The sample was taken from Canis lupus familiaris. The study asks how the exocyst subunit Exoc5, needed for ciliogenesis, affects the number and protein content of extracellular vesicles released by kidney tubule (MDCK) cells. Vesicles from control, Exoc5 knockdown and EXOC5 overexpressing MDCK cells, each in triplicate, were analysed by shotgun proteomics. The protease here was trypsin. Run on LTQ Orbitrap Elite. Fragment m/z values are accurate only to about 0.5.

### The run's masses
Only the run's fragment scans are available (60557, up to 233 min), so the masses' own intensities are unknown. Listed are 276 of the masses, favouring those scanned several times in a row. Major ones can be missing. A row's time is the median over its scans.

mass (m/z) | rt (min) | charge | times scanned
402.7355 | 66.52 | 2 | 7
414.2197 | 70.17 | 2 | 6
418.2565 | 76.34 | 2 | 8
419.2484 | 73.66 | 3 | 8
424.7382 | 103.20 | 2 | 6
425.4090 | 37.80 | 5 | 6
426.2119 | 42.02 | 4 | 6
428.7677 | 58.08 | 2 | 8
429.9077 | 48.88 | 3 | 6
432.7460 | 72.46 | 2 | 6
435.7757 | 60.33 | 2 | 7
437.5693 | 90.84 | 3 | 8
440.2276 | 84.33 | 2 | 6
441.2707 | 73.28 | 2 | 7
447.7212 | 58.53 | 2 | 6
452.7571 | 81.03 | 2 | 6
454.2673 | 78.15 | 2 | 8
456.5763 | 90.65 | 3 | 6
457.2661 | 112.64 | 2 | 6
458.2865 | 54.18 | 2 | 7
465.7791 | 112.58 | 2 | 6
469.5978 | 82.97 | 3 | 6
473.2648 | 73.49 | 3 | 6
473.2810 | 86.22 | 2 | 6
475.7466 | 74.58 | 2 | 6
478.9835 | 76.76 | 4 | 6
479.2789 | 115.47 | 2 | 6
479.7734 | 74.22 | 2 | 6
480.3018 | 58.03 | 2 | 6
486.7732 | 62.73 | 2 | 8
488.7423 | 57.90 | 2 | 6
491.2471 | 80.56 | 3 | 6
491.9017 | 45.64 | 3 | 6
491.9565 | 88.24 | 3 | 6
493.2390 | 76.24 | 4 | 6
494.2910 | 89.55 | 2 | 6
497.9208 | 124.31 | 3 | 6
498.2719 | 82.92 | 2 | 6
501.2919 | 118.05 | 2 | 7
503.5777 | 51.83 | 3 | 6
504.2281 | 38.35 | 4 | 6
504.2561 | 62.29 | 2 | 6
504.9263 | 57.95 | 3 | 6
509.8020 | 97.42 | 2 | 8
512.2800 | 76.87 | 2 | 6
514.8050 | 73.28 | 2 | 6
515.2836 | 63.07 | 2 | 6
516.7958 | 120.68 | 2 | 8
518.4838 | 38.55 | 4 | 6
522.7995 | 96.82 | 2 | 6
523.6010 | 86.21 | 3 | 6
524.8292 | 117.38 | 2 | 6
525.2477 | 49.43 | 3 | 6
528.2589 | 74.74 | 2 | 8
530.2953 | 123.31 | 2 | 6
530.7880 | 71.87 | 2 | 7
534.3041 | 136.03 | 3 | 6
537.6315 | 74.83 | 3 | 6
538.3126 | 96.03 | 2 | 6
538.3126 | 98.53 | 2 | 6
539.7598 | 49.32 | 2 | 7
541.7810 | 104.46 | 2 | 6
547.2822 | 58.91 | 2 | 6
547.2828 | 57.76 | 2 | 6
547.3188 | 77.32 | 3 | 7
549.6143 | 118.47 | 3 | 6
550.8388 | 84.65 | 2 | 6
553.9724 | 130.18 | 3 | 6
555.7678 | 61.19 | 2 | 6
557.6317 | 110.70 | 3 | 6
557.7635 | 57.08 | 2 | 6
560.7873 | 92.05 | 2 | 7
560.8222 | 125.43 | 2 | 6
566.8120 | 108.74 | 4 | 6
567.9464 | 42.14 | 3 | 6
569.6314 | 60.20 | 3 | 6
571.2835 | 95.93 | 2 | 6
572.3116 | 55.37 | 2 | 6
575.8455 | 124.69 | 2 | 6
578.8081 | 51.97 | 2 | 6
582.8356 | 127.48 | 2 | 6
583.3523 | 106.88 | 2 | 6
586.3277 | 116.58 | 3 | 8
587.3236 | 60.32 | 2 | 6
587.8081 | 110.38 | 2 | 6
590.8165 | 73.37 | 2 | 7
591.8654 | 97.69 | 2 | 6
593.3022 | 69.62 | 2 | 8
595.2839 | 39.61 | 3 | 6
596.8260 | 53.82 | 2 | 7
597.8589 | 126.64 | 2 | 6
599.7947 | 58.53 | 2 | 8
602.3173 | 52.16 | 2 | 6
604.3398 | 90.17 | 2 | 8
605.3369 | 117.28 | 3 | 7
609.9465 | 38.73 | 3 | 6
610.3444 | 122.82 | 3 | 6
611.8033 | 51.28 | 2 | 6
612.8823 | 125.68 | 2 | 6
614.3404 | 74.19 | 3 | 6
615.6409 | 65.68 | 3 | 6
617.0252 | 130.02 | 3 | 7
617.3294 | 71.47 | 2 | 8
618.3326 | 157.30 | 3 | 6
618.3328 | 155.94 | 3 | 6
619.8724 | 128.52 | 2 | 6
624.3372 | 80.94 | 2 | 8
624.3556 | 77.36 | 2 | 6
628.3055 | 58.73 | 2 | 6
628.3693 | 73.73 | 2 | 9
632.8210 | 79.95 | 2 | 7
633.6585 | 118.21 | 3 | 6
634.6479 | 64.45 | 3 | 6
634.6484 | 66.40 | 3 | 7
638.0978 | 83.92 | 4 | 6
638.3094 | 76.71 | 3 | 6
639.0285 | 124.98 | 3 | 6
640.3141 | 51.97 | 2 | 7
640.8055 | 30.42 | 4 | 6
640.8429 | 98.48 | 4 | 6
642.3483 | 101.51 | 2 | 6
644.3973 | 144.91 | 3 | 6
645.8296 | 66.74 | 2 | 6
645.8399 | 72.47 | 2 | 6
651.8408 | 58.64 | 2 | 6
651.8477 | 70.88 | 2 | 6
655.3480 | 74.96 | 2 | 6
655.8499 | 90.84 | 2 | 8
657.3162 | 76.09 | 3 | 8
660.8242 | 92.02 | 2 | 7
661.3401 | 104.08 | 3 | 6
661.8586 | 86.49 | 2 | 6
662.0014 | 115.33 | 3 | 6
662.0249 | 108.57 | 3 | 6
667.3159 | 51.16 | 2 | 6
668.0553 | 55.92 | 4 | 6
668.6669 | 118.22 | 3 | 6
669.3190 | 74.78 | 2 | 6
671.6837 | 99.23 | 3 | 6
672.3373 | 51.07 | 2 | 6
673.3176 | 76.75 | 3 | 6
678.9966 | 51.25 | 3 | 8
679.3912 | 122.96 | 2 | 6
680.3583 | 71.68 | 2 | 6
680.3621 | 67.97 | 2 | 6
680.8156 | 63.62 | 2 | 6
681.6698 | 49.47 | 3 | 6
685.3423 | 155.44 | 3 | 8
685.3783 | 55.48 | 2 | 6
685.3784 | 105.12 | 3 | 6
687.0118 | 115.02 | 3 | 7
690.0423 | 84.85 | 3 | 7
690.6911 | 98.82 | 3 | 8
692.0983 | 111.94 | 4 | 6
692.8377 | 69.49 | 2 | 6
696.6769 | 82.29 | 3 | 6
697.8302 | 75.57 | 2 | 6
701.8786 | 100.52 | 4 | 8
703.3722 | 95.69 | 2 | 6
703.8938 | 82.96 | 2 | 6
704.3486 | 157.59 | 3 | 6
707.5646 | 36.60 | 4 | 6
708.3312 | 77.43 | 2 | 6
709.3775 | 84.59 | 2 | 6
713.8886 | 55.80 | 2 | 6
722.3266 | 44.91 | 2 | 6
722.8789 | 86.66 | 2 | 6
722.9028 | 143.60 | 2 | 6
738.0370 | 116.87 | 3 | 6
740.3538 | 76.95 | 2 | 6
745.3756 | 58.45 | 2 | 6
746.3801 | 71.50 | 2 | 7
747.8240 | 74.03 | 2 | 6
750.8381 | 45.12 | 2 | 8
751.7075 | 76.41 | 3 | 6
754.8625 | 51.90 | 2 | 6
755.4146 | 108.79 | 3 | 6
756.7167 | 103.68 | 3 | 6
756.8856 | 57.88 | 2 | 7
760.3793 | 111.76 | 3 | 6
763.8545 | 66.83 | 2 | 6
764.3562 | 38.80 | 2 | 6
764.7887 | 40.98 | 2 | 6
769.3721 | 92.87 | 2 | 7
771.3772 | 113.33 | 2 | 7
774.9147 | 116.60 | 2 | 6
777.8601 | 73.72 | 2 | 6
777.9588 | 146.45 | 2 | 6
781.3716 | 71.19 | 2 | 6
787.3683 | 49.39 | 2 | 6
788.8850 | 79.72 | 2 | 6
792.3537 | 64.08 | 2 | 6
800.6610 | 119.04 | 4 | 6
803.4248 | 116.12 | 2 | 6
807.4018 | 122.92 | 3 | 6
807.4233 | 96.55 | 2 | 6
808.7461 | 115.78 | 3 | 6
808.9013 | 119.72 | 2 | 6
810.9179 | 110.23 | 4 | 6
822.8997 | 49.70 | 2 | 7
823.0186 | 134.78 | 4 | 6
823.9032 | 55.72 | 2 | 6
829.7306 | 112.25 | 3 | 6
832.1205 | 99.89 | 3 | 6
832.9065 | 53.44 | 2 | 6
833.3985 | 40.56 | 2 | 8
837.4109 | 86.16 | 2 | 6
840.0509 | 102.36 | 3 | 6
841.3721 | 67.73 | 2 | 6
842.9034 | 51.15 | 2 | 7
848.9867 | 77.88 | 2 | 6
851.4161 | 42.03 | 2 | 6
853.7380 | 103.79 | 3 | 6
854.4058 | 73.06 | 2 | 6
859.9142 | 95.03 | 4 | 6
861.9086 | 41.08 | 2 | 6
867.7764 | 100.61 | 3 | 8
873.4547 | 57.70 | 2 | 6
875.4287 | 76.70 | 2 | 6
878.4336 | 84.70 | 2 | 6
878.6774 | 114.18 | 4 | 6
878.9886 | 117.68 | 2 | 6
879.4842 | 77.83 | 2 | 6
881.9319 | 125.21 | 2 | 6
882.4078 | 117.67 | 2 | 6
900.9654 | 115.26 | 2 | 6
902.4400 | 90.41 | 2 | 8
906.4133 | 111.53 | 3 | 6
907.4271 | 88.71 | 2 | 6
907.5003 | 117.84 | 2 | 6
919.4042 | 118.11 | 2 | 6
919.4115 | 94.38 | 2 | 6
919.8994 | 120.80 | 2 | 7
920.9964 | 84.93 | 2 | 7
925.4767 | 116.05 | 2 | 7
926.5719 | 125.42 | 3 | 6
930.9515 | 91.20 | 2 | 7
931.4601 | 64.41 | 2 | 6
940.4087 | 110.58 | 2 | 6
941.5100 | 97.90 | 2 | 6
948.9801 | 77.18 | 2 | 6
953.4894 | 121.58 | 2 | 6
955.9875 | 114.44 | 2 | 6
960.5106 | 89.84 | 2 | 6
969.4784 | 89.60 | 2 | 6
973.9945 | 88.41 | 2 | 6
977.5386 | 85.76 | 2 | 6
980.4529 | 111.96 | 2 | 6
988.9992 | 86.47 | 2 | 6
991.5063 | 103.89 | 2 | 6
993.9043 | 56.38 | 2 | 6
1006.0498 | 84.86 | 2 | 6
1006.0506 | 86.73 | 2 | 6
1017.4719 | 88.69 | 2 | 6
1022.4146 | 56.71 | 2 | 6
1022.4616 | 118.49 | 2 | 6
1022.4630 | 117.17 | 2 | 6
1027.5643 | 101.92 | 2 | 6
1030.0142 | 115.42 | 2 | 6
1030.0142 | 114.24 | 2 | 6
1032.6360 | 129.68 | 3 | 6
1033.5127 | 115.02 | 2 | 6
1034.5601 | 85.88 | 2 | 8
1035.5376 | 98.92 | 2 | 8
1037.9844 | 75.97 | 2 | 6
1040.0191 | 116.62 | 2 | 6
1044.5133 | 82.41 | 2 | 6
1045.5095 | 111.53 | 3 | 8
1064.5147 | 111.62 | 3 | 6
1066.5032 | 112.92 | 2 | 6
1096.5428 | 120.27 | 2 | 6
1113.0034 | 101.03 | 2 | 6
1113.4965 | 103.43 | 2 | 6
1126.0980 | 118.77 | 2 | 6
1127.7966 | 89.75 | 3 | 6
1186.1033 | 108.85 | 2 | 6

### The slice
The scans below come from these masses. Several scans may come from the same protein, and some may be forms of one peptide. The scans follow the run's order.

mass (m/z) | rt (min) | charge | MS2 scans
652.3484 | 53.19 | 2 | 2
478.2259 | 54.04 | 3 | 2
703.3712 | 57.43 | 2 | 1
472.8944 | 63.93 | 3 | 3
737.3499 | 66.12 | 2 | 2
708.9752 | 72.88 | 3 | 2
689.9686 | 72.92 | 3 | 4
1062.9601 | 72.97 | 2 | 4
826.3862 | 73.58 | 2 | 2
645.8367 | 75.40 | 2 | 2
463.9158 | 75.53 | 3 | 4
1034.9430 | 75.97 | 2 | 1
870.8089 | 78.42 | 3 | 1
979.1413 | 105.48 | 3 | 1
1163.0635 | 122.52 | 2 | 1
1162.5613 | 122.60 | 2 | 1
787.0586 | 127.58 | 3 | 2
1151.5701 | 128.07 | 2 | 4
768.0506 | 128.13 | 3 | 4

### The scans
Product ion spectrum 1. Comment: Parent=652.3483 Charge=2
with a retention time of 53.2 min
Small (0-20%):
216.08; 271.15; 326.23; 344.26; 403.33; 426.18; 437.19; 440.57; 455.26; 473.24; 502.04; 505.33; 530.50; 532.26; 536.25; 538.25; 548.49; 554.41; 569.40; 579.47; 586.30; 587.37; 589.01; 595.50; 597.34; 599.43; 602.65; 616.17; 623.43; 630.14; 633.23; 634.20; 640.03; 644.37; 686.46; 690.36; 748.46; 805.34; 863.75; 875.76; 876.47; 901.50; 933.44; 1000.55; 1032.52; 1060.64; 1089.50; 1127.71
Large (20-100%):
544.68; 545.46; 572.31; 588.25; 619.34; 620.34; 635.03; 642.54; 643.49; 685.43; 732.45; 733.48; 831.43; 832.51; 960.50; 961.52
Identified fragments:
- y3 +VER, 403.33
- y4 +E, 532.26
- y5 +S, 619.34
- y6 +L, 732.45
- y7 +V, 831.43
- y8 +E, 960.50
- y9^2 +K, 544.68
- y10^2 +S, 588.25
- b3 +GAS, 216.08
- b4 +K, 344.26
- b5 +E, 473.24
- b6 +V, 572.31
- b7 +L, 685.43
- b9 +SE, 901.50
- b10 +V, 1000.55
- y10-H2O^2, 579.47
- b4-H2O, 326.23
- b5-H2O, 455.26
- y5 isotope, 620.34
- b7 isotope, 686.46
- y6 isotope, 733.48
- y7 isotope, 832.51
- y8 isotope, 961.52
Rank 1: GASKEVLSEVER (confidence 0.99)

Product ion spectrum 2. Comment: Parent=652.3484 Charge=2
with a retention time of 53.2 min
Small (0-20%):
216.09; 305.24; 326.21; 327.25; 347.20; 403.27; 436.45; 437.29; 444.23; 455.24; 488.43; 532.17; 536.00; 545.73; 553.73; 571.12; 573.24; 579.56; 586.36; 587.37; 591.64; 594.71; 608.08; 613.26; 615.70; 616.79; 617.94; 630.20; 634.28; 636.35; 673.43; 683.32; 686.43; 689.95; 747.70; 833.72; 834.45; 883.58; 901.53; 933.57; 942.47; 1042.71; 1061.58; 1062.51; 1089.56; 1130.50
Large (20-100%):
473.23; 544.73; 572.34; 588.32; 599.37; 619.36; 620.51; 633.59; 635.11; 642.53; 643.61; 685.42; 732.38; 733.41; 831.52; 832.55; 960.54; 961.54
Same precursor as scan 1 and at about the same time. Shared peaks include that scan's b9, y3, y4, y5, y6, y7, y8 and y10^2.
Identified fragments:
- y3 +VER, 403.27
- y4 +E, 532.17
- y5 +S, 619.36
- y6 +L, 732.38
- y7 +V, 831.52
- y8 +E, 960.54
- y10^2 +SK, 588.32
- b3 +GAS, 216.09
- b5 +KE, 473.23
- b6 +V, 572.34
- b7 +L, 685.42
- b9 +SE, 901.53
- y8-H2O, 942.47
- y9-H2O^2, 536.00
- b4-H2O, 326.21
- b5-H2O, 455.24
- b9-H2O, 883.58
- b6 isotope, 573.24
- y5 isotope, 620.51
- b7 isotope, 686.43
- y6 isotope, 733.41
- y7 isotope, 832.55
- y8 isotope, 961.54
Rank 1: GASKEVLSEVER (confidence 0.99)

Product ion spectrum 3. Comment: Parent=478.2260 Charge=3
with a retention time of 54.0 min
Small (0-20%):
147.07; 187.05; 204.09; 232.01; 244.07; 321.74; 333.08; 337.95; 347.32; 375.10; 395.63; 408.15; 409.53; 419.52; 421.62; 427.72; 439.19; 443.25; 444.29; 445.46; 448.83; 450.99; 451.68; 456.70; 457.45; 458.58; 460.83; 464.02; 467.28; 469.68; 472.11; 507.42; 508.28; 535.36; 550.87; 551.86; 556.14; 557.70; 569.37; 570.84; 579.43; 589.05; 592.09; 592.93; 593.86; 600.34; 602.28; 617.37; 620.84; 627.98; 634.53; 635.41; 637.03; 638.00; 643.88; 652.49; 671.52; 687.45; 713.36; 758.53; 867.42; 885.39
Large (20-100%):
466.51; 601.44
Identified fragments:
- y1 +K, 147.07
- y7, 885.39
- y7^2, 443.25
- y8^2 +K, 507.42
- y9^2 +S, 550.87
- y10^2 +T, 601.44
- y11^2 +A, 637.03
- b2 +C[+57.0215]A, 232.01
- b3 +T, 333.08
- b10^2, 579.43
- b11^2 +E, 643.88
- a2, 204.09
Rank 1: C[+57.0215]ATSKPM[+15.9949]FFAEK (confidence 0.99)

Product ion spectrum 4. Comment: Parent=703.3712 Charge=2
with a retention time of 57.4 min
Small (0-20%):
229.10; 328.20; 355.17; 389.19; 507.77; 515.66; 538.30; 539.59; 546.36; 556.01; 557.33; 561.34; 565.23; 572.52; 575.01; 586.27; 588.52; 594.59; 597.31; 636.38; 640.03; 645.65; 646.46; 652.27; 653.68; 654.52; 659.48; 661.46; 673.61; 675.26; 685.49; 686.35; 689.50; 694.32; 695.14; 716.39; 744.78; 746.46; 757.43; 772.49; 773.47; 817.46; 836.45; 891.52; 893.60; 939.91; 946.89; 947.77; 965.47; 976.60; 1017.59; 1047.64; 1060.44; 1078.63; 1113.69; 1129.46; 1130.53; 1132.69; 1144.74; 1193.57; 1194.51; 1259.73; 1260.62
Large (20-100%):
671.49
Identified fragments:
- y3 +IEK, 389.19
- y5 +GD, 561.34
- y6 +K, 689.50
- y7 +M[+15.9949], 836.45
- y8 +E, 965.47
- y9 +L, 1078.63
- y10 +D, 1193.57
- y10^2, 597.31
- b3 +VLD, 328.20
- b9, 1017.59
- b10 +I, 1130.53
- b11 +E, 1259.73
- y6-H2O, 671.49
- y10-H2O^2, 588.52
- b10-NH3, 1113.69
- a7, 817.46
- precursor-H2O^2, 694.32
- y10 isotope, 1194.51
- b11 isotope, 1260.62
Rank 1: VLDLEM[+15.9949]KGDIEK (confidence 0.99)

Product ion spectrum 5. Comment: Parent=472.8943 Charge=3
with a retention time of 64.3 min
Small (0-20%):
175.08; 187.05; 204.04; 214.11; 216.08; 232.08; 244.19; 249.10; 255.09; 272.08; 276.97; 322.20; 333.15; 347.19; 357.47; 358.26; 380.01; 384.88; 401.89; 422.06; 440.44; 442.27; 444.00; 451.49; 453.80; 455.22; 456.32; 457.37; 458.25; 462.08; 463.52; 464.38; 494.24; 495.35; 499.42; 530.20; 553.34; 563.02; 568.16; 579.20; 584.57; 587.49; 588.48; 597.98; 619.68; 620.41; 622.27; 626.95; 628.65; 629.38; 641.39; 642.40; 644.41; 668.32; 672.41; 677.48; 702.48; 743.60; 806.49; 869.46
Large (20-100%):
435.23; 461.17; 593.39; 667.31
Compared with scan 3, this peptide measures about 16.00 Da lighter. Shared peaks include scan 3's b2 and b3. Moved by the same mass, divided by the ion's charge: scan 3's y7 to 869.46, y7^2 to 435.23, y8^2 to 499.42, y10^2 to 593.39, y11^2 to 628.65.
Identified fragments:
- y3 +AEK, 347.19
- y4 +F, 494.24
- y5 +F, 641.39
- y7 +PM, 869.46
- y7^2, 435.23
- y8^2 +K, 499.42
- y10^2 +TS, 593.39
- y11^2 +A, 628.65
- b2 +C[+57.0215]A, 232.08
- b3 +T, 333.15
- b2-H2O, 214.11
- b11-H2O^2, 626.95
- a2, 204.04
- y4 isotope, 495.35
- y5 isotope, 642.40
Rank 1: C[+57.0215]ATSKPMFFAEK (confidence 0.99)

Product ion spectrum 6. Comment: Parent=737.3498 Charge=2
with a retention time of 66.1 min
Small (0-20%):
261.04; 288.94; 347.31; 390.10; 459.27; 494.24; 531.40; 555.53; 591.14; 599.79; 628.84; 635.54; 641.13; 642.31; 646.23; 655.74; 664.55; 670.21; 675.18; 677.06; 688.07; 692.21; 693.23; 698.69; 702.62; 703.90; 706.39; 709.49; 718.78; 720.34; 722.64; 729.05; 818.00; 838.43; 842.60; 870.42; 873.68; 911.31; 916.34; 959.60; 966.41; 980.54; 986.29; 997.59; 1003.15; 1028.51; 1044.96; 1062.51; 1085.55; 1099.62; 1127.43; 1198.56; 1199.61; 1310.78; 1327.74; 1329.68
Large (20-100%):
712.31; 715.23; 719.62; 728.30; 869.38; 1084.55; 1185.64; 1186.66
Against scan 5, the neutral mass is about 57.02 Da heavier. The peaks in common include that scan's y3, y4, y5, y7 and y11^2. Shifted by that mass: that scan's b2 to 288.94, b3 to 390.10.
Identified fragments:
- y3 +AEK, 347.31
- y4 +F, 494.24
- y5 +F, 641.13
- y7 +PM, 869.38
- y8 +K, 997.59
- y9 +S, 1084.55
- y10 +T, 1185.64
- y11^2 +A, 628.84
- b2 +[+57.0215]-C[+57.0215]A, 288.94
- b3 +T, 390.10
- b9, 1127.43
- b10 +A, 1198.56
- b11 +E, 1327.74
- b11^2, 664.55
- b4-H2O, 459.27
- a2, 261.04
- a9, 1099.62
- precursor-H2O^2, 728.30
- y5 isotope, 642.31
- y7 isotope, 870.42
- y9 isotope, 1085.55
- y10 isotope, 1186.66
Rank 1: [+57.0215]-C[+57.0215]ATSKPMFFAEK (confidence 0.90)

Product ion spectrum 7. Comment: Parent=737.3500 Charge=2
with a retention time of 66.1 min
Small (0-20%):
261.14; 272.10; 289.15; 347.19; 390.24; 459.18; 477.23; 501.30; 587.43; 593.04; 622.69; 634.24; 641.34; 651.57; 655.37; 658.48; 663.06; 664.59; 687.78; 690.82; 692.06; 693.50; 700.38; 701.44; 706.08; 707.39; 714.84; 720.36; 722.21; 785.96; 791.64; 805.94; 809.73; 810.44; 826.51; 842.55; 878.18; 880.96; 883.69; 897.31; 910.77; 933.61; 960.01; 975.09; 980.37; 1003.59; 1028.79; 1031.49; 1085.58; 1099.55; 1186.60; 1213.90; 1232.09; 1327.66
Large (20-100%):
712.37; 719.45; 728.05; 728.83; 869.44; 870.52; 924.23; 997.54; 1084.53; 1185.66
The same precursor as scan 6 and at about the same time. The peaks in common include that scan's b3, b11, y3, y5, y7, y8, y9 and y10.
Identified fragments:
- y3 +AEK, 347.19
- y5 +FF, 641.34
- y7 +PM, 869.44
- y8 +K, 997.54
- y9 +S, 1084.53
- y10 +T, 1185.66
- b2 +[+57.0215]-C[+57.0215]A, 289.15
- b3 +T, 390.24
- b4 +S, 477.23
- b8, 980.37
- b11 +FAE, 1327.66
- b4-H2O, 459.18
- a2, 261.14
- a9, 1099.55
- precursor-H2O^2, 728.05
- y7 isotope, 870.52
- y9 isotope, 1085.58
- y10 isotope, 1186.60
Rank 1: [+57.0215]-C[+57.0215]ATSKPMFFAEK (confidence 0.70)

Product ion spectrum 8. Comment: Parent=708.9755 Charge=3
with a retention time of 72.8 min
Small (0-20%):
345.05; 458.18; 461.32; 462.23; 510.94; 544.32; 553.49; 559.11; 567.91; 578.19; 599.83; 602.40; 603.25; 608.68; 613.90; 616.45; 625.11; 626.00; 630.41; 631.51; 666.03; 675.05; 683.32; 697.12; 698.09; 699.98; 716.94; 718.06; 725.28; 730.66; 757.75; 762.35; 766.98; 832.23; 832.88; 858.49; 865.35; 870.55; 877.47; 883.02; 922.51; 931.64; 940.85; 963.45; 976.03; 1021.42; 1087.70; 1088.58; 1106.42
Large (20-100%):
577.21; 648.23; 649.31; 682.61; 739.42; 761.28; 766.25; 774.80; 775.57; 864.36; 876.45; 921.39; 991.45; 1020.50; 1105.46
Identified fragments:
- y4, 462.23
- y5 +D, 577.21
- y6 +A, 648.23
- y7 +L, 761.28
- y8 +D, 876.45
- y9 +D, 991.45
- y10 +N, 1105.46
- y10^2, 553.49
- y16^2, 870.55
- b7, 864.36
- b8 +G, 921.39
- b8^2, 461.32
- b9 +V, 1020.50
- b9^2, 510.94
- b10^2 +N, 567.91
- b11^2 +D, 625.11
- b13^2 +DL, 739.42
- b14^2 +A, 774.80
- b16^2 +DT, 883.02
- b17^2 +D, 940.85
- b18^2 +A, 976.03
- y8-H2O, 858.49
- b11-H2O^2, 616.45
- y5 isotope, 578.19
- y6 isotope, 649.31
- b7 isotope, 865.35
- y8 isotope, 877.47
- b8 isotope, 922.51
- b9 isotope, 1021.42
- y10 isotope, 1106.42
Rank 1: [+57.0215]-GDRSEDFGVNDDLADTDAR (confidence 0.45); or GD[+57.0215]RSEDFGVNDDLADTDAR (confidence 0.10); or GDRSE[+57.0215]DFGVNDDLADTDAR (confidence 0.05)
Too few site-determining ions to place the modification firmly.

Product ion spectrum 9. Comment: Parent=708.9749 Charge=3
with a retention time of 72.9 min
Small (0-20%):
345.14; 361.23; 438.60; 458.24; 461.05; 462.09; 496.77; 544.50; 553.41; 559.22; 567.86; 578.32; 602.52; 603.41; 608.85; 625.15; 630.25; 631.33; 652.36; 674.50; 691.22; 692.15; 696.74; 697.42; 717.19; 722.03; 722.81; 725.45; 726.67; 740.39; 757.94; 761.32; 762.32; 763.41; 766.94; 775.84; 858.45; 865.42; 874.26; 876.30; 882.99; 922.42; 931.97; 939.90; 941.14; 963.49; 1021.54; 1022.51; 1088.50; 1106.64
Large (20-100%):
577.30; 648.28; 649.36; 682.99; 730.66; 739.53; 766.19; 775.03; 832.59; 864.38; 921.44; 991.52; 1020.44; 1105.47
Identified fragments:
- y3 +DAR, 361.23
- y4 +T, 462.09
- y5 +D, 577.30
- y6 +A, 648.28
- y7 +L, 761.32
- y8 +D, 876.30
- y9 +D, 991.52
- y10 +N, 1105.47
- y10^2, 553.41
- b6, 717.19
- b7 +F, 864.38
- b8 +G, 921.44
- b9 +V, 1020.44
- b10^2 +N, 567.86
- b11^2 +D, 625.15
- b12^2 +D, 682.99
- b13^2 +L, 739.53
- b14^2 +A, 775.03
- b15^2 +D, 832.59
- b16^2 +T, 882.99
- y6-H2O, 630.25
- y8-H2O, 858.45
- y5 isotope, 578.32
- y6 isotope, 649.36
- b7 isotope, 865.42
- b8 isotope, 922.42
- b9 isotope, 1021.54
- y10 isotope, 1106.64
Rank 1: [+57.0215]-GDRSEDFGVNDDLADTDAR (confidence 0.35); or GD[+57.0215]RSEDFGVNDDLADTDAR (confidence 0.15); or GDRSE[+57.0215]DFGVNDDLADTDAR (confidence 0.10); or GDRSED[+57.0215]FGVNDDLADTDAR (confidence 0.05)
Too few site-determining ions to place the modification firmly.

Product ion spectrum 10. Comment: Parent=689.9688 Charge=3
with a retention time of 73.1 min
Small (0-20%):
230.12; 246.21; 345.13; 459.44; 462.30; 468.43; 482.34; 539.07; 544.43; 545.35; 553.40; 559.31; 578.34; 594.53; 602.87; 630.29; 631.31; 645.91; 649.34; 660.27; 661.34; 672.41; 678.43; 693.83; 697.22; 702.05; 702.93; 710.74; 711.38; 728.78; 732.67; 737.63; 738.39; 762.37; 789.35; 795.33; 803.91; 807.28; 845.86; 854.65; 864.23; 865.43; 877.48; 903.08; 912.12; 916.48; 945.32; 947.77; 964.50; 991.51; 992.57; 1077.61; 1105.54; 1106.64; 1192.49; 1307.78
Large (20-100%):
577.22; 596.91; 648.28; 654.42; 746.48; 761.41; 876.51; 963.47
Identified fragments:
- y2 +AR, 246.21
- y4 +TD, 462.30
- y5 +D, 577.22
- y6 +A, 648.28
- y7 +L, 761.41
- y8 +D, 876.51
- y9 +D, 991.51
- y10 +N, 1105.54
- y10^2, 553.40
- y11^2 +V, 602.87
- b5, 545.35
- b6 +D, 660.27
- b7 +F, 807.28
- b8 +G, 864.23
- b9 +V, 963.47
- b9^2, 482.34
- b10 +N, 1077.61
- b11 +D, 1192.49
- b11^2, 596.91
- b12^2 +D, 654.42
- b13^2 +L, 710.74
- b14^2 +A, 746.48
- b15^2 +D, 803.91
- b16^2 +T, 854.65
- b17^2 +D, 912.12
- y5-H2O, 559.31
- y6-H2O, 630.29
- y10-H2O^2, 544.43
- b7-H2O, 789.35
- b13-H2O^2, 702.05
- b17-H2O^2, 903.08
- y5 isotope, 578.34
- y6 isotope, 649.34
- b8 isotope, 865.43
- y8 isotope, 877.48
- b9 isotope, 964.50
- y9 isotope, 992.57
- y10 isotope, 1106.64
Rank 1: GDRSEDFGVNDDLADTDAR (confidence 0.99)

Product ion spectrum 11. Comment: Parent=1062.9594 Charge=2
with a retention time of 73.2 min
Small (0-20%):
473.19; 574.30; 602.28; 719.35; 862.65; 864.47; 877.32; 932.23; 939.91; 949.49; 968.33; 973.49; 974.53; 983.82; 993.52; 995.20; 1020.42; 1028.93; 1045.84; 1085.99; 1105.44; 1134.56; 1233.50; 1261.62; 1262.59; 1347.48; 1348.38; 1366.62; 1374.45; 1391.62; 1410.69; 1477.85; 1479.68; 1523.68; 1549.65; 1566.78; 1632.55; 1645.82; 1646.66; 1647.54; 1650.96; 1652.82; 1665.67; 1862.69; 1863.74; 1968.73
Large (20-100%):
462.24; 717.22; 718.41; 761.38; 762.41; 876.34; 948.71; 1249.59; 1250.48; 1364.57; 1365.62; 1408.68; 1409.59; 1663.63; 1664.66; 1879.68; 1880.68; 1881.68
Identified fragments:
- y4, 462.24
- y7 +LAD, 761.38
- y8 +D, 876.34
- y10 +ND, 1105.44
- y12 +GV, 1261.62
- y13 +F, 1408.68
- y14 +D, 1523.68
- y15 +E, 1652.82
- y17^2 +RS, 948.71
- b4, 473.19
- b5 +E, 602.28
- b6 +D, 717.22
- b7 +F, 864.47
- b9 +GV, 1020.42
- b10 +N, 1134.56
- b11 +D, 1249.59
- b12 +D, 1364.57
- b15 +LAD, 1663.63
- b17 +TD, 1879.68
- y9-H2O, 973.49
- y13-NH3, 1391.62
- b12-NH3, 1347.48
- b15-H2O, 1645.82
- b15-NH3, 1646.66
- b17-NH3, 1862.69
- a5, 574.30
- b6 isotope, 718.41
- y7 isotope, 762.41
- y8 isotope, 877.32
- y12 isotope, 1262.59
- b12 isotope, 1365.62
- y13 isotope, 1409.59
- b15-NH3 isotope, 1647.54
- b15 isotope, 1664.66
- b17-NH3 isotope, 1863.74
- b17 isotope, 1880.68
Rank 1: [+57.0215]-GDRSEDFGVNDDLADTDAR (confidence 0.35); or GD[+57.0215]RSEDFGVNDDLADTDAR (confidence 0.30)
Too few site-determining ions to place the modification firmly.

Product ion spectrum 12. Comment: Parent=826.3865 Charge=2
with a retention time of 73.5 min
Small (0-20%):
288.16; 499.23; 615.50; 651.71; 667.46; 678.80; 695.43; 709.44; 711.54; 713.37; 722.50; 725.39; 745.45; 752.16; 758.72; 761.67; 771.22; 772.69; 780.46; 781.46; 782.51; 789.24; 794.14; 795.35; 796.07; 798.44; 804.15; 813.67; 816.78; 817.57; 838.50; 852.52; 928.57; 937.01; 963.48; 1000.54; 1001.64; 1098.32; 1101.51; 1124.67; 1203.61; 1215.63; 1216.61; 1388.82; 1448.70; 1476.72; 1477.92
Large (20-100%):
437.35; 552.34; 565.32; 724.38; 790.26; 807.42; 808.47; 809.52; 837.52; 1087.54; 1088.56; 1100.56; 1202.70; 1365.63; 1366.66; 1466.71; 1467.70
Identified fragments:
- y3 +YVR, 437.35
- y4 +D, 552.34
- y5 +D, 667.46
- y6 +G, 724.38
- y7 +L, 837.52
- y8 +Y, 1000.54
- y9 +S, 1087.54
- y10 +D, 1202.70
- y11 +Y, 1365.63
- y12 +T, 1466.71
- b4, 565.32
- b7 +SYL, 928.57
- b9 +GD, 1100.56
- b10 +D, 1215.63
- y12-H2O, 1448.70
- b6-NH3, 798.44
- precursor-H2O^2, 817.57
- y6 isotope, 725.39
- y7 isotope, 838.50
- y8 isotope, 1001.64
- y9 isotope, 1088.56
- b9 isotope, 1101.51
- y10 isotope, 1203.61
- b10 isotope, 1216.61
- y11 isotope, 1366.66
- y12 isotope, 1467.70
Rank 1: [+57.0215]-KTYDSYLGDDYVR (confidence 0.75); or K[+57.0215]TYDSYLGDDYVR (confidence 0.15)
Too few site-determining ions to place the modification firmly.

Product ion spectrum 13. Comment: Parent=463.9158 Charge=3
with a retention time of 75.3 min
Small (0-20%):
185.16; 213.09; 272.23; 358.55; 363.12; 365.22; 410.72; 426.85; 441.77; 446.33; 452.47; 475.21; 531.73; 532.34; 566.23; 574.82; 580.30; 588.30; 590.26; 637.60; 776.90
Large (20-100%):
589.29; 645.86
Identified fragments:
- y7^2, 410.72
- y9^2 +LE, 531.73
- y10^2 +D, 589.29
- y11^2 +L, 645.86
- b2 +VL, 213.09
- a2, 185.16
Rank 1: VLDLEMKGDIEK (confidence 0.90)

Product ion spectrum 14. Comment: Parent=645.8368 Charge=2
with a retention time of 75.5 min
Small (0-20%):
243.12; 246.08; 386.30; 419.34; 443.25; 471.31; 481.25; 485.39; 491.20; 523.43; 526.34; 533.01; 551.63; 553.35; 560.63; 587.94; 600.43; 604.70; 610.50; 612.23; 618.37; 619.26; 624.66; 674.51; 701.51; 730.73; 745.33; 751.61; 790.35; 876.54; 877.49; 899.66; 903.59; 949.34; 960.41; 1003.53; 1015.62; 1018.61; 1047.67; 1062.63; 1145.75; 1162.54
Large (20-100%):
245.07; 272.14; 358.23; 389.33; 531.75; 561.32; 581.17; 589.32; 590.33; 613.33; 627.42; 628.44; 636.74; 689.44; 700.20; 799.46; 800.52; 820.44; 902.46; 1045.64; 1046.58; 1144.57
Relative to scan 4, the neutral mass is about 115.07 Da lighter. Recurring here: scan 4's y3, y5 and y6. Moved by the same mass: that scan's b9 to 902.46 (b8 here), b10 to 1015.62 (b9 here), b11 to 1144.57 (b10 here).
Identified fragments:
- y3 +IEK, 389.33
- y5 +GD, 561.32
- y6 +K, 689.44
- y7 +M, 820.44
- y9 +LE, 1062.63
- y9^2, 531.75
- y10^2 +D, 589.32
- b4, 471.31
- b8, 902.46
- b9 +I, 1015.62
- b10 +E, 1144.57
- a4, 443.25
- precursor-H2O^2, 636.74
- b8 isotope, 903.59
- b10 isotope, 1145.75
Rank 1: LDLEMKGDIEK (confidence 0.99)

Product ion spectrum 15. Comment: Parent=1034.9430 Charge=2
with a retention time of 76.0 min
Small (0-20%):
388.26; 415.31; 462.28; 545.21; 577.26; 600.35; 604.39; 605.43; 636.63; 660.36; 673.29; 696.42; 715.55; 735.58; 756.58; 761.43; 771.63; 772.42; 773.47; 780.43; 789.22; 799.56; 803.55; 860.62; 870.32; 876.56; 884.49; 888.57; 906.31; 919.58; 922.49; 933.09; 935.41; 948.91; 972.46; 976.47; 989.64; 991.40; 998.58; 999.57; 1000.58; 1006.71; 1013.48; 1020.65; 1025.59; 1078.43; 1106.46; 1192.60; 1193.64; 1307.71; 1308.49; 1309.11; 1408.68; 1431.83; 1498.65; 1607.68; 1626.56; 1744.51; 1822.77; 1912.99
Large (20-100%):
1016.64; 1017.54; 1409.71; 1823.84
Against scan 10, this peptide measures about 0.99 Da heavier. The peaks in common include that scan's b5, b6, y4, y5, y7, y8 and y9.
Identified fragments:
- y4, 462.28
- y5 +D, 577.26
- y7 +LA, 761.43
- y8 +D, 876.56
- y9 +D, 991.40
- y10 +N[+0.9840], 1106.46
- y13 +FGV, 1409.71
- y17^2, 948.91
- y18^2 +D, 1006.71
- b5, 545.21
- b6 +D, 660.36
- b10, 1078.43
- b12 +DD, 1308.49
- b15 +LAD, 1607.68
- b17 +TD, 1823.84
- b7-H2O, 789.22
- a4, 388.26
- a9, 935.41
Rank 1: GDRSEDFGVN[+0.9840]DDLADTDAR (confidence 0.98)

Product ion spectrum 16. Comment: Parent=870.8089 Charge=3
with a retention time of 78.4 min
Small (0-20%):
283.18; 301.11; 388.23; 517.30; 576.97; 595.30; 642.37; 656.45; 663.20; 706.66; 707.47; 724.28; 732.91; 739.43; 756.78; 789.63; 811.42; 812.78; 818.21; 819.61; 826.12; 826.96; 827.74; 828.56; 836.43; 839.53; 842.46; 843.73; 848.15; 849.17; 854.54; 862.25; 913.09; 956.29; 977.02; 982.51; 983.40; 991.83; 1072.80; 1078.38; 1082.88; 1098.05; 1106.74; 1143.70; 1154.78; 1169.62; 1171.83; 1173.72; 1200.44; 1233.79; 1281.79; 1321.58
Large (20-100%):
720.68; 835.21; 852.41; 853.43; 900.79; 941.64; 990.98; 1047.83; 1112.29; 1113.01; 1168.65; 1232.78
Identified fragments:
- y3 +IKK, 388.23
- y4 +E, 517.30
- y11, 1072.80
- y12 +V, 1171.83
- y17^2, 900.79
- y20^2 +PEE, 1078.38
- b7, 811.42
- b12^2, 720.68
- b15^2 +VGT, 849.17
- b17^2 +GA, 913.09
- b18^2 +G, 941.64
- b19^2 +V, 990.98
- b20^2 +L, 1047.83
- b21^2 +E, 1112.29
- b22^2 +I, 1168.65
- b23^2 +K, 1232.78
- y8-H2O, 839.53
- b14-H2O^2, 789.63
Rank 1: IVSRPEELREDDVGTGAGVLEIKK (confidence 0.99)

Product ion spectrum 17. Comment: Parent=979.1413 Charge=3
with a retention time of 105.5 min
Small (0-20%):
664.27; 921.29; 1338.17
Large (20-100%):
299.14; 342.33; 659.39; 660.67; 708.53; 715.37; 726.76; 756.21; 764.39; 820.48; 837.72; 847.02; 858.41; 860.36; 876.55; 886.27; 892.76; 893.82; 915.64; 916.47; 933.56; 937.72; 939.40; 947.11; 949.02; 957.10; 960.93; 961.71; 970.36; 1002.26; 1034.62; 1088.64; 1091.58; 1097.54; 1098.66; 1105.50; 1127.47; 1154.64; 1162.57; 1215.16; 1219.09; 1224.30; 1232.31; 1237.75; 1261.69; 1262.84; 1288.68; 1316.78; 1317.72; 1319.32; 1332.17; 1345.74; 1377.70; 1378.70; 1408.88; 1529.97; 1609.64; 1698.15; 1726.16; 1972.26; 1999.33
Identified fragments:
- y8, 876.55
- y10 +ND, 1105.50
- y12 +GV, 1261.69
- y13 +F, 1408.88
- y19^2, 1034.62
- y20^2 +K[+57.0215], 1127.47
- y21^2 +A, 1162.57
- y22^2 +L, 1219.09
- y23^2 +S, 1262.84
- y24^2 +L, 1319.32
- b3 +NAL, 299.14
- b7^2, 342.33
- b14^2, 764.39
- b23^2, 1237.75
- b25^2 +TD, 1345.74
- b26^3 +A, 921.29
Rank 1: NALLSLAK[+57.0215]GDRSEDFGVNDDLADTDAR (confidence 0.30)

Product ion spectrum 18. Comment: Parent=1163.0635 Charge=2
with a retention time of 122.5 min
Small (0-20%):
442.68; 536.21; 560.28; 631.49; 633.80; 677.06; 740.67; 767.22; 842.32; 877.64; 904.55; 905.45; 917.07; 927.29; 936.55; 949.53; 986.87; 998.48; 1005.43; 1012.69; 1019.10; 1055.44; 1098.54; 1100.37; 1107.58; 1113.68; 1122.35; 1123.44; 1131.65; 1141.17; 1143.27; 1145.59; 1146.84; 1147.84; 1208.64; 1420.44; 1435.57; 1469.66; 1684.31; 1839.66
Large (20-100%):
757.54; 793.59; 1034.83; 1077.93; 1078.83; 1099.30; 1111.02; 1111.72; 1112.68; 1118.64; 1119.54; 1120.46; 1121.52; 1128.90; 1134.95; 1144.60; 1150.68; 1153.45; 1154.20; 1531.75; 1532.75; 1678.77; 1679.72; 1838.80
Identified fragments:
- y4, 560.28
- y5 +A, 631.49
- y8 +SGE, 904.55
- y9 +T, 1005.43
- y10 +L, 1118.64
- y14, 1531.75
- y15 +F, 1678.77
- y16 +C[+57.0215], 1838.80
- b10, 1107.58
- y14-H2O^2, 757.54
- precursor-H2O^2, 1153.45
- y10 isotope, 1119.54
- y14 isotope, 1532.75
- y15 isotope, 1679.72
- y16 isotope, 1839.66
Rank 1: SVLSVC[+57.0215]FPGC[+57.0215]VLTSGEAEQQR picked at isotope +1 (confidence 0.99)

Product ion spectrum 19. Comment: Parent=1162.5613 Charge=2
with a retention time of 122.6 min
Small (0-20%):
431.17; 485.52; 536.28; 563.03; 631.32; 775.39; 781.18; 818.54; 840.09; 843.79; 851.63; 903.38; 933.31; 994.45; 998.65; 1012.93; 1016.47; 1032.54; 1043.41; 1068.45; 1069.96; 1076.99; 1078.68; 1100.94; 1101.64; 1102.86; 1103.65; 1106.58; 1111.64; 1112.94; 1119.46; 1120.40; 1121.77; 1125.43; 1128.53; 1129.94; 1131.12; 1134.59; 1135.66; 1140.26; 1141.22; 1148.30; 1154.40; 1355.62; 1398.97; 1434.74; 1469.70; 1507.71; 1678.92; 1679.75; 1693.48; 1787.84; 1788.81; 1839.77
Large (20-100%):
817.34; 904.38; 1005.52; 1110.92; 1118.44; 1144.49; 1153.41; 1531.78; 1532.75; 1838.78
Identified fragments:
- y3 +QQR, 431.17
- y5 +AE, 631.32
- y7 +GE, 817.34
- y8 +S, 904.38
- y9 +T, 1005.52
- y10 +L, 1118.44
- y13 +GC[+57.0215]V, 1434.74
- y14 +P, 1531.78
- y15 +F, 1678.92
- y15^2, 840.09
- y16 +C[+57.0215], 1838.78
- y18^2 +SV, 1012.93
- y19^2 +L, 1069.96
- b14, 1507.71
- y10-NH3, 1101.64
- b7-H2O, 775.39
- precursor-H2O^2, 1153.41
- y7 isotope, 818.54
- y10 isotope, 1119.46
- y14 isotope, 1532.75
- y15 isotope, 1679.75
- y16 isotope, 1839.77
Rank 1: SVLSVC[+57.0215]FPGC[+57.0215]VLTSGEAEQQR (confidence 0.99)

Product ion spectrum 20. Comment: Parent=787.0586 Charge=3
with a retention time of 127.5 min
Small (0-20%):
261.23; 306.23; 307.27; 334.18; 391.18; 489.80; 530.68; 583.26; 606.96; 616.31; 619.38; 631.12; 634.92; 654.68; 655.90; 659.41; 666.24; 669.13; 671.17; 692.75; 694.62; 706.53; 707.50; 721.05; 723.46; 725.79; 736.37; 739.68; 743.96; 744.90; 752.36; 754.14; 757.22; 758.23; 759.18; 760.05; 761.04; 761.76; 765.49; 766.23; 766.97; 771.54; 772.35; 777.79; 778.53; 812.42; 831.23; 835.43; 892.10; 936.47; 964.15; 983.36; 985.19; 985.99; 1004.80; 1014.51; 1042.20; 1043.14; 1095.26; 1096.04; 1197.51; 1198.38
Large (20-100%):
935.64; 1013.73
Identified fragments:
- y10, 1197.51
- y11^2 +I, 655.90
- y14^2 +C[+57.0215]QA, 835.43
- y15^2 +L, 892.10
- y16^2 +S, 935.64
- y17^2 +V, 985.19
- y18^2 +G, 1013.73
- y19^2 +Y, 1095.26
- b2 +[+57.0215]-LY, 334.18
- b3 +G, 391.18
- b18^2, 1042.20
- a2 or y5^2, 306.23
- y10 isotope, 1198.38
Rank 1: [+57.0215]-LYGVSLC[+57.0215]QAILDETKGDYEK (confidence 0.85)

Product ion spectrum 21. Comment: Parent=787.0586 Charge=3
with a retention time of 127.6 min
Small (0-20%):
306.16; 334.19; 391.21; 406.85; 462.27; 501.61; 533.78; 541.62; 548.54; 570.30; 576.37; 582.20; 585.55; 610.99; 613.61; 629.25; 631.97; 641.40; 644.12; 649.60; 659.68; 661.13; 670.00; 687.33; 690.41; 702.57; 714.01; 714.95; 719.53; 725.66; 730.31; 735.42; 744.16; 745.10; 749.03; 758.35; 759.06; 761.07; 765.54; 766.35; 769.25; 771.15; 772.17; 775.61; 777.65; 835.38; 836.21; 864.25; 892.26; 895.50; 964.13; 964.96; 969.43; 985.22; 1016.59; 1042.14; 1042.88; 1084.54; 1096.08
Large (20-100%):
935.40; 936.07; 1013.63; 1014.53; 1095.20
The same precursor as scan 20 and at about the same time. The peaks in common include that scan's b2, b3, y14^2, y15^2, y16^2, y17^2, y18^2 and y19^2.
Identified fragments:
- y8, 969.43
- y9 +D, 1084.54
- y14^2, 835.38
- y15^2 +L, 892.26
- y16^2 +S, 935.40
- y17^2 +V, 985.22
- y18^2 +G, 1013.63
- y19^2 +Y, 1095.20
- b2 +[+57.0215]-LY, 334.19
- b3 +G, 391.21
- b6 +VSL, 690.41
- a2 or y5^2, 306.16
Rank 1: [+57.0215]-LYGVSLC[+57.0215]QAILDETKGDYEK (confidence 0.85)

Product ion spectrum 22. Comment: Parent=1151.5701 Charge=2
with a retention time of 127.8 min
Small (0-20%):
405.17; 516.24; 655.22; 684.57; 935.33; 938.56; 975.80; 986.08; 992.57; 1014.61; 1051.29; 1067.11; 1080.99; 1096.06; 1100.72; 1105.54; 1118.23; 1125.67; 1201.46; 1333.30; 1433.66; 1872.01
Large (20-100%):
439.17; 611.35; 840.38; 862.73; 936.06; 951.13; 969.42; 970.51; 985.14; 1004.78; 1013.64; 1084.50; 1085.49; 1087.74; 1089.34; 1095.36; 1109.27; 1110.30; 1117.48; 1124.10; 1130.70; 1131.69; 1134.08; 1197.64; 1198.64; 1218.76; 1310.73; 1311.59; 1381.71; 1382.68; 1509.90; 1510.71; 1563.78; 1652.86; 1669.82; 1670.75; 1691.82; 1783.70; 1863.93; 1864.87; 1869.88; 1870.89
Relative to scan 20, this peptide measures about 57.03 Da lighter. Shared peaks include that scan's y10, y16^2, y17^2, y18^2 and y19^2.
Identified fragments:
- y3 +YEK, 439.17
- y5 +GD, 611.35
- y7 +TK, 840.38
- y8 +E, 969.42
- y9 +D, 1084.50
- y10 +L, 1197.64
- y11 +I, 1310.73
- y12 +A, 1381.71
- y13 +Q, 1509.90
- y14 +C[+57.0215], 1669.82
- y16 +SL, 1869.88
- y16^2, 935.33
- y17^2 +V, 985.14
- y18^2 +G, 1013.64
- y19^2 +Y, 1095.36
- b9, 992.57
- b10 +I, 1105.54
- b11 +L, 1218.76
- b14 +DET, 1563.78
- b15 +K, 1691.82
- b17 +GD, 1863.93
- y14-NH3, 1652.86
- a4, 405.17
- y9 isotope, 1085.49
- y10 isotope, 1198.64
- y11 isotope, 1311.59
- y12 isotope, 1382.68
- y13 isotope, 1510.71
- y14 isotope, 1670.75
- b17 isotope, 1864.87
Rank 1: LYGVSLC[+57.0215]QAILDETKGDYEK (confidence 0.99)

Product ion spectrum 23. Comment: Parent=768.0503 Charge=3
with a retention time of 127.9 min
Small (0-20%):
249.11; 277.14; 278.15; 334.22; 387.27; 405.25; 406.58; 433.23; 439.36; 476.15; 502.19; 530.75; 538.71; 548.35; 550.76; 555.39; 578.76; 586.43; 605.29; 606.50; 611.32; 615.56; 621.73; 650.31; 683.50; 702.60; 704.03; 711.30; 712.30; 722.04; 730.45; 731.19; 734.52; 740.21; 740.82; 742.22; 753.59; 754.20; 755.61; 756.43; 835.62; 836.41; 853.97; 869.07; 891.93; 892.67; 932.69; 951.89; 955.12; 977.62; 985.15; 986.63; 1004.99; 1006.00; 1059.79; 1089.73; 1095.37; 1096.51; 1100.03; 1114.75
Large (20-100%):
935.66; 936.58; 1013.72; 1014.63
The same neutral mass as scan 22, in a different charge state and at about the same time. Shared peaks include that scan's y5, y16^2, y17^2 and y18^2.
Identified fragments:
- y5, 611.32
- y14^2, 835.62
- y15^2 +L, 891.93
- y16^2 +S, 935.66
- y17^2 +V, 985.15
- y18^2 +G, 1013.72
- y19^3 +Y, 730.45
- b2 +LY, 277.14
- b3 +G, 334.22
- b17^2, 932.69
- b5-H2O, 502.19
- a2, 249.11
Rank 1: LYGVSLC[+57.0215]QAILDETKGDYEK (confidence 0.99)

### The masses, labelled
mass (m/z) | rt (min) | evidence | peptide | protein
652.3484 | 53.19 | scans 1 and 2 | GASKEVLSEVER | CCT3
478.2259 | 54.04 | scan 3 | C[+57.0215]ATSKPM[+15.9949]FFAEK | Annexin (A0A8C0Q5K3)
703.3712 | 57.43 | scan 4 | VLDLEM[+15.9949]KGDIEK | Annexin (A0A8C0Q5K3)
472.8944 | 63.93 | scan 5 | C[+57.0215]ATSKPMFFAEK | Annexin (A0A8C0Q5K3)
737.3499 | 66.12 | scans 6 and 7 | [+57.0215]-C[+57.0215]ATSKPMFFAEK | Annexin (A0A8C0Q5K3)
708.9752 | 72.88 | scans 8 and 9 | [+57.0215]-GDRSEDFGVNDDLADTDAR (only a guess) | Annexin (A0A8C0Q5K3), if the peptide is right
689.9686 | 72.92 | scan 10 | GDRSEDFGVNDDLADTDAR | Annexin (A0A8C0Q5K3)
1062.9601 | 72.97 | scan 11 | [+57.0215]-GDRSEDFGVNDDLADTDAR (only a guess) | Annexin (A0A8C0Q5K3), if the peptide is right
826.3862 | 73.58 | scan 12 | [+57.0215]-KTYDSYLGDDYVR (site uncertain) | TF of Bos taurus, a contaminant
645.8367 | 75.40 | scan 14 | LDLEMKGDIEK | Annexin (A0A8C0Q5K3)
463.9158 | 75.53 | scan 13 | VLDLEMKGDIEK | Annexin (A0A8C0Q5K3)
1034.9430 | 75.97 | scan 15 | GDRSEDFGVN[+0.9840]DDLADTDAR | Annexin (A0A8C0Q5K3)
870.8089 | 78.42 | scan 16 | IVSRPEELREDDVGTGAGVLEIKK | CCT3
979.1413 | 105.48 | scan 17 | NALLSLAK[+57.0215]GDRSEDFGVNDDLADTDAR (only a guess) | Annexin (A0A8C0Q5K3), if the peptide is right
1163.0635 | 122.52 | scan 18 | SVLSVC[+57.0215]FPGC[+57.0215]VLTSGEAEQQR picked at isotope +1 | GNA13
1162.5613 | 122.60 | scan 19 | SVLSVC[+57.0215]FPGC[+57.0215]VLTSGEAEQQR | GNA13
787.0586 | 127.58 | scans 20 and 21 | [+57.0215]-LYGVSLC[+57.0215]QAILDETKGDYEK | Annexin (A0A8C0Q5K3)
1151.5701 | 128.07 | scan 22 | LYGVSLC[+57.0215]QAILDETKGDYEK | Annexin (A0A8C0Q5K3)
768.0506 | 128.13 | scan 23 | LYGVSLC[+57.0215]QAILDETKGDYEK | Annexin (A0A8C0Q5K3)

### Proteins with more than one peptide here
- Scans 1, 2 and 16: 2 peptides of T-complex protein 1 subunit gamma (CCT3, A0A8C0T730). These scans cover residues 331-354 and 378-389 of its 545 residues.
- Scans 3, 4, 5, 6, 10, 13, 14, 15, 20, 21, 22 and 23: 5 peptides of Annexin (A0A8C0Q5K3). These scans cover residues 208-226, 273-284, 292-303 and 340-359 of its 367 residues. Scans 7, 8, 9, 11 and 17 may belong here too.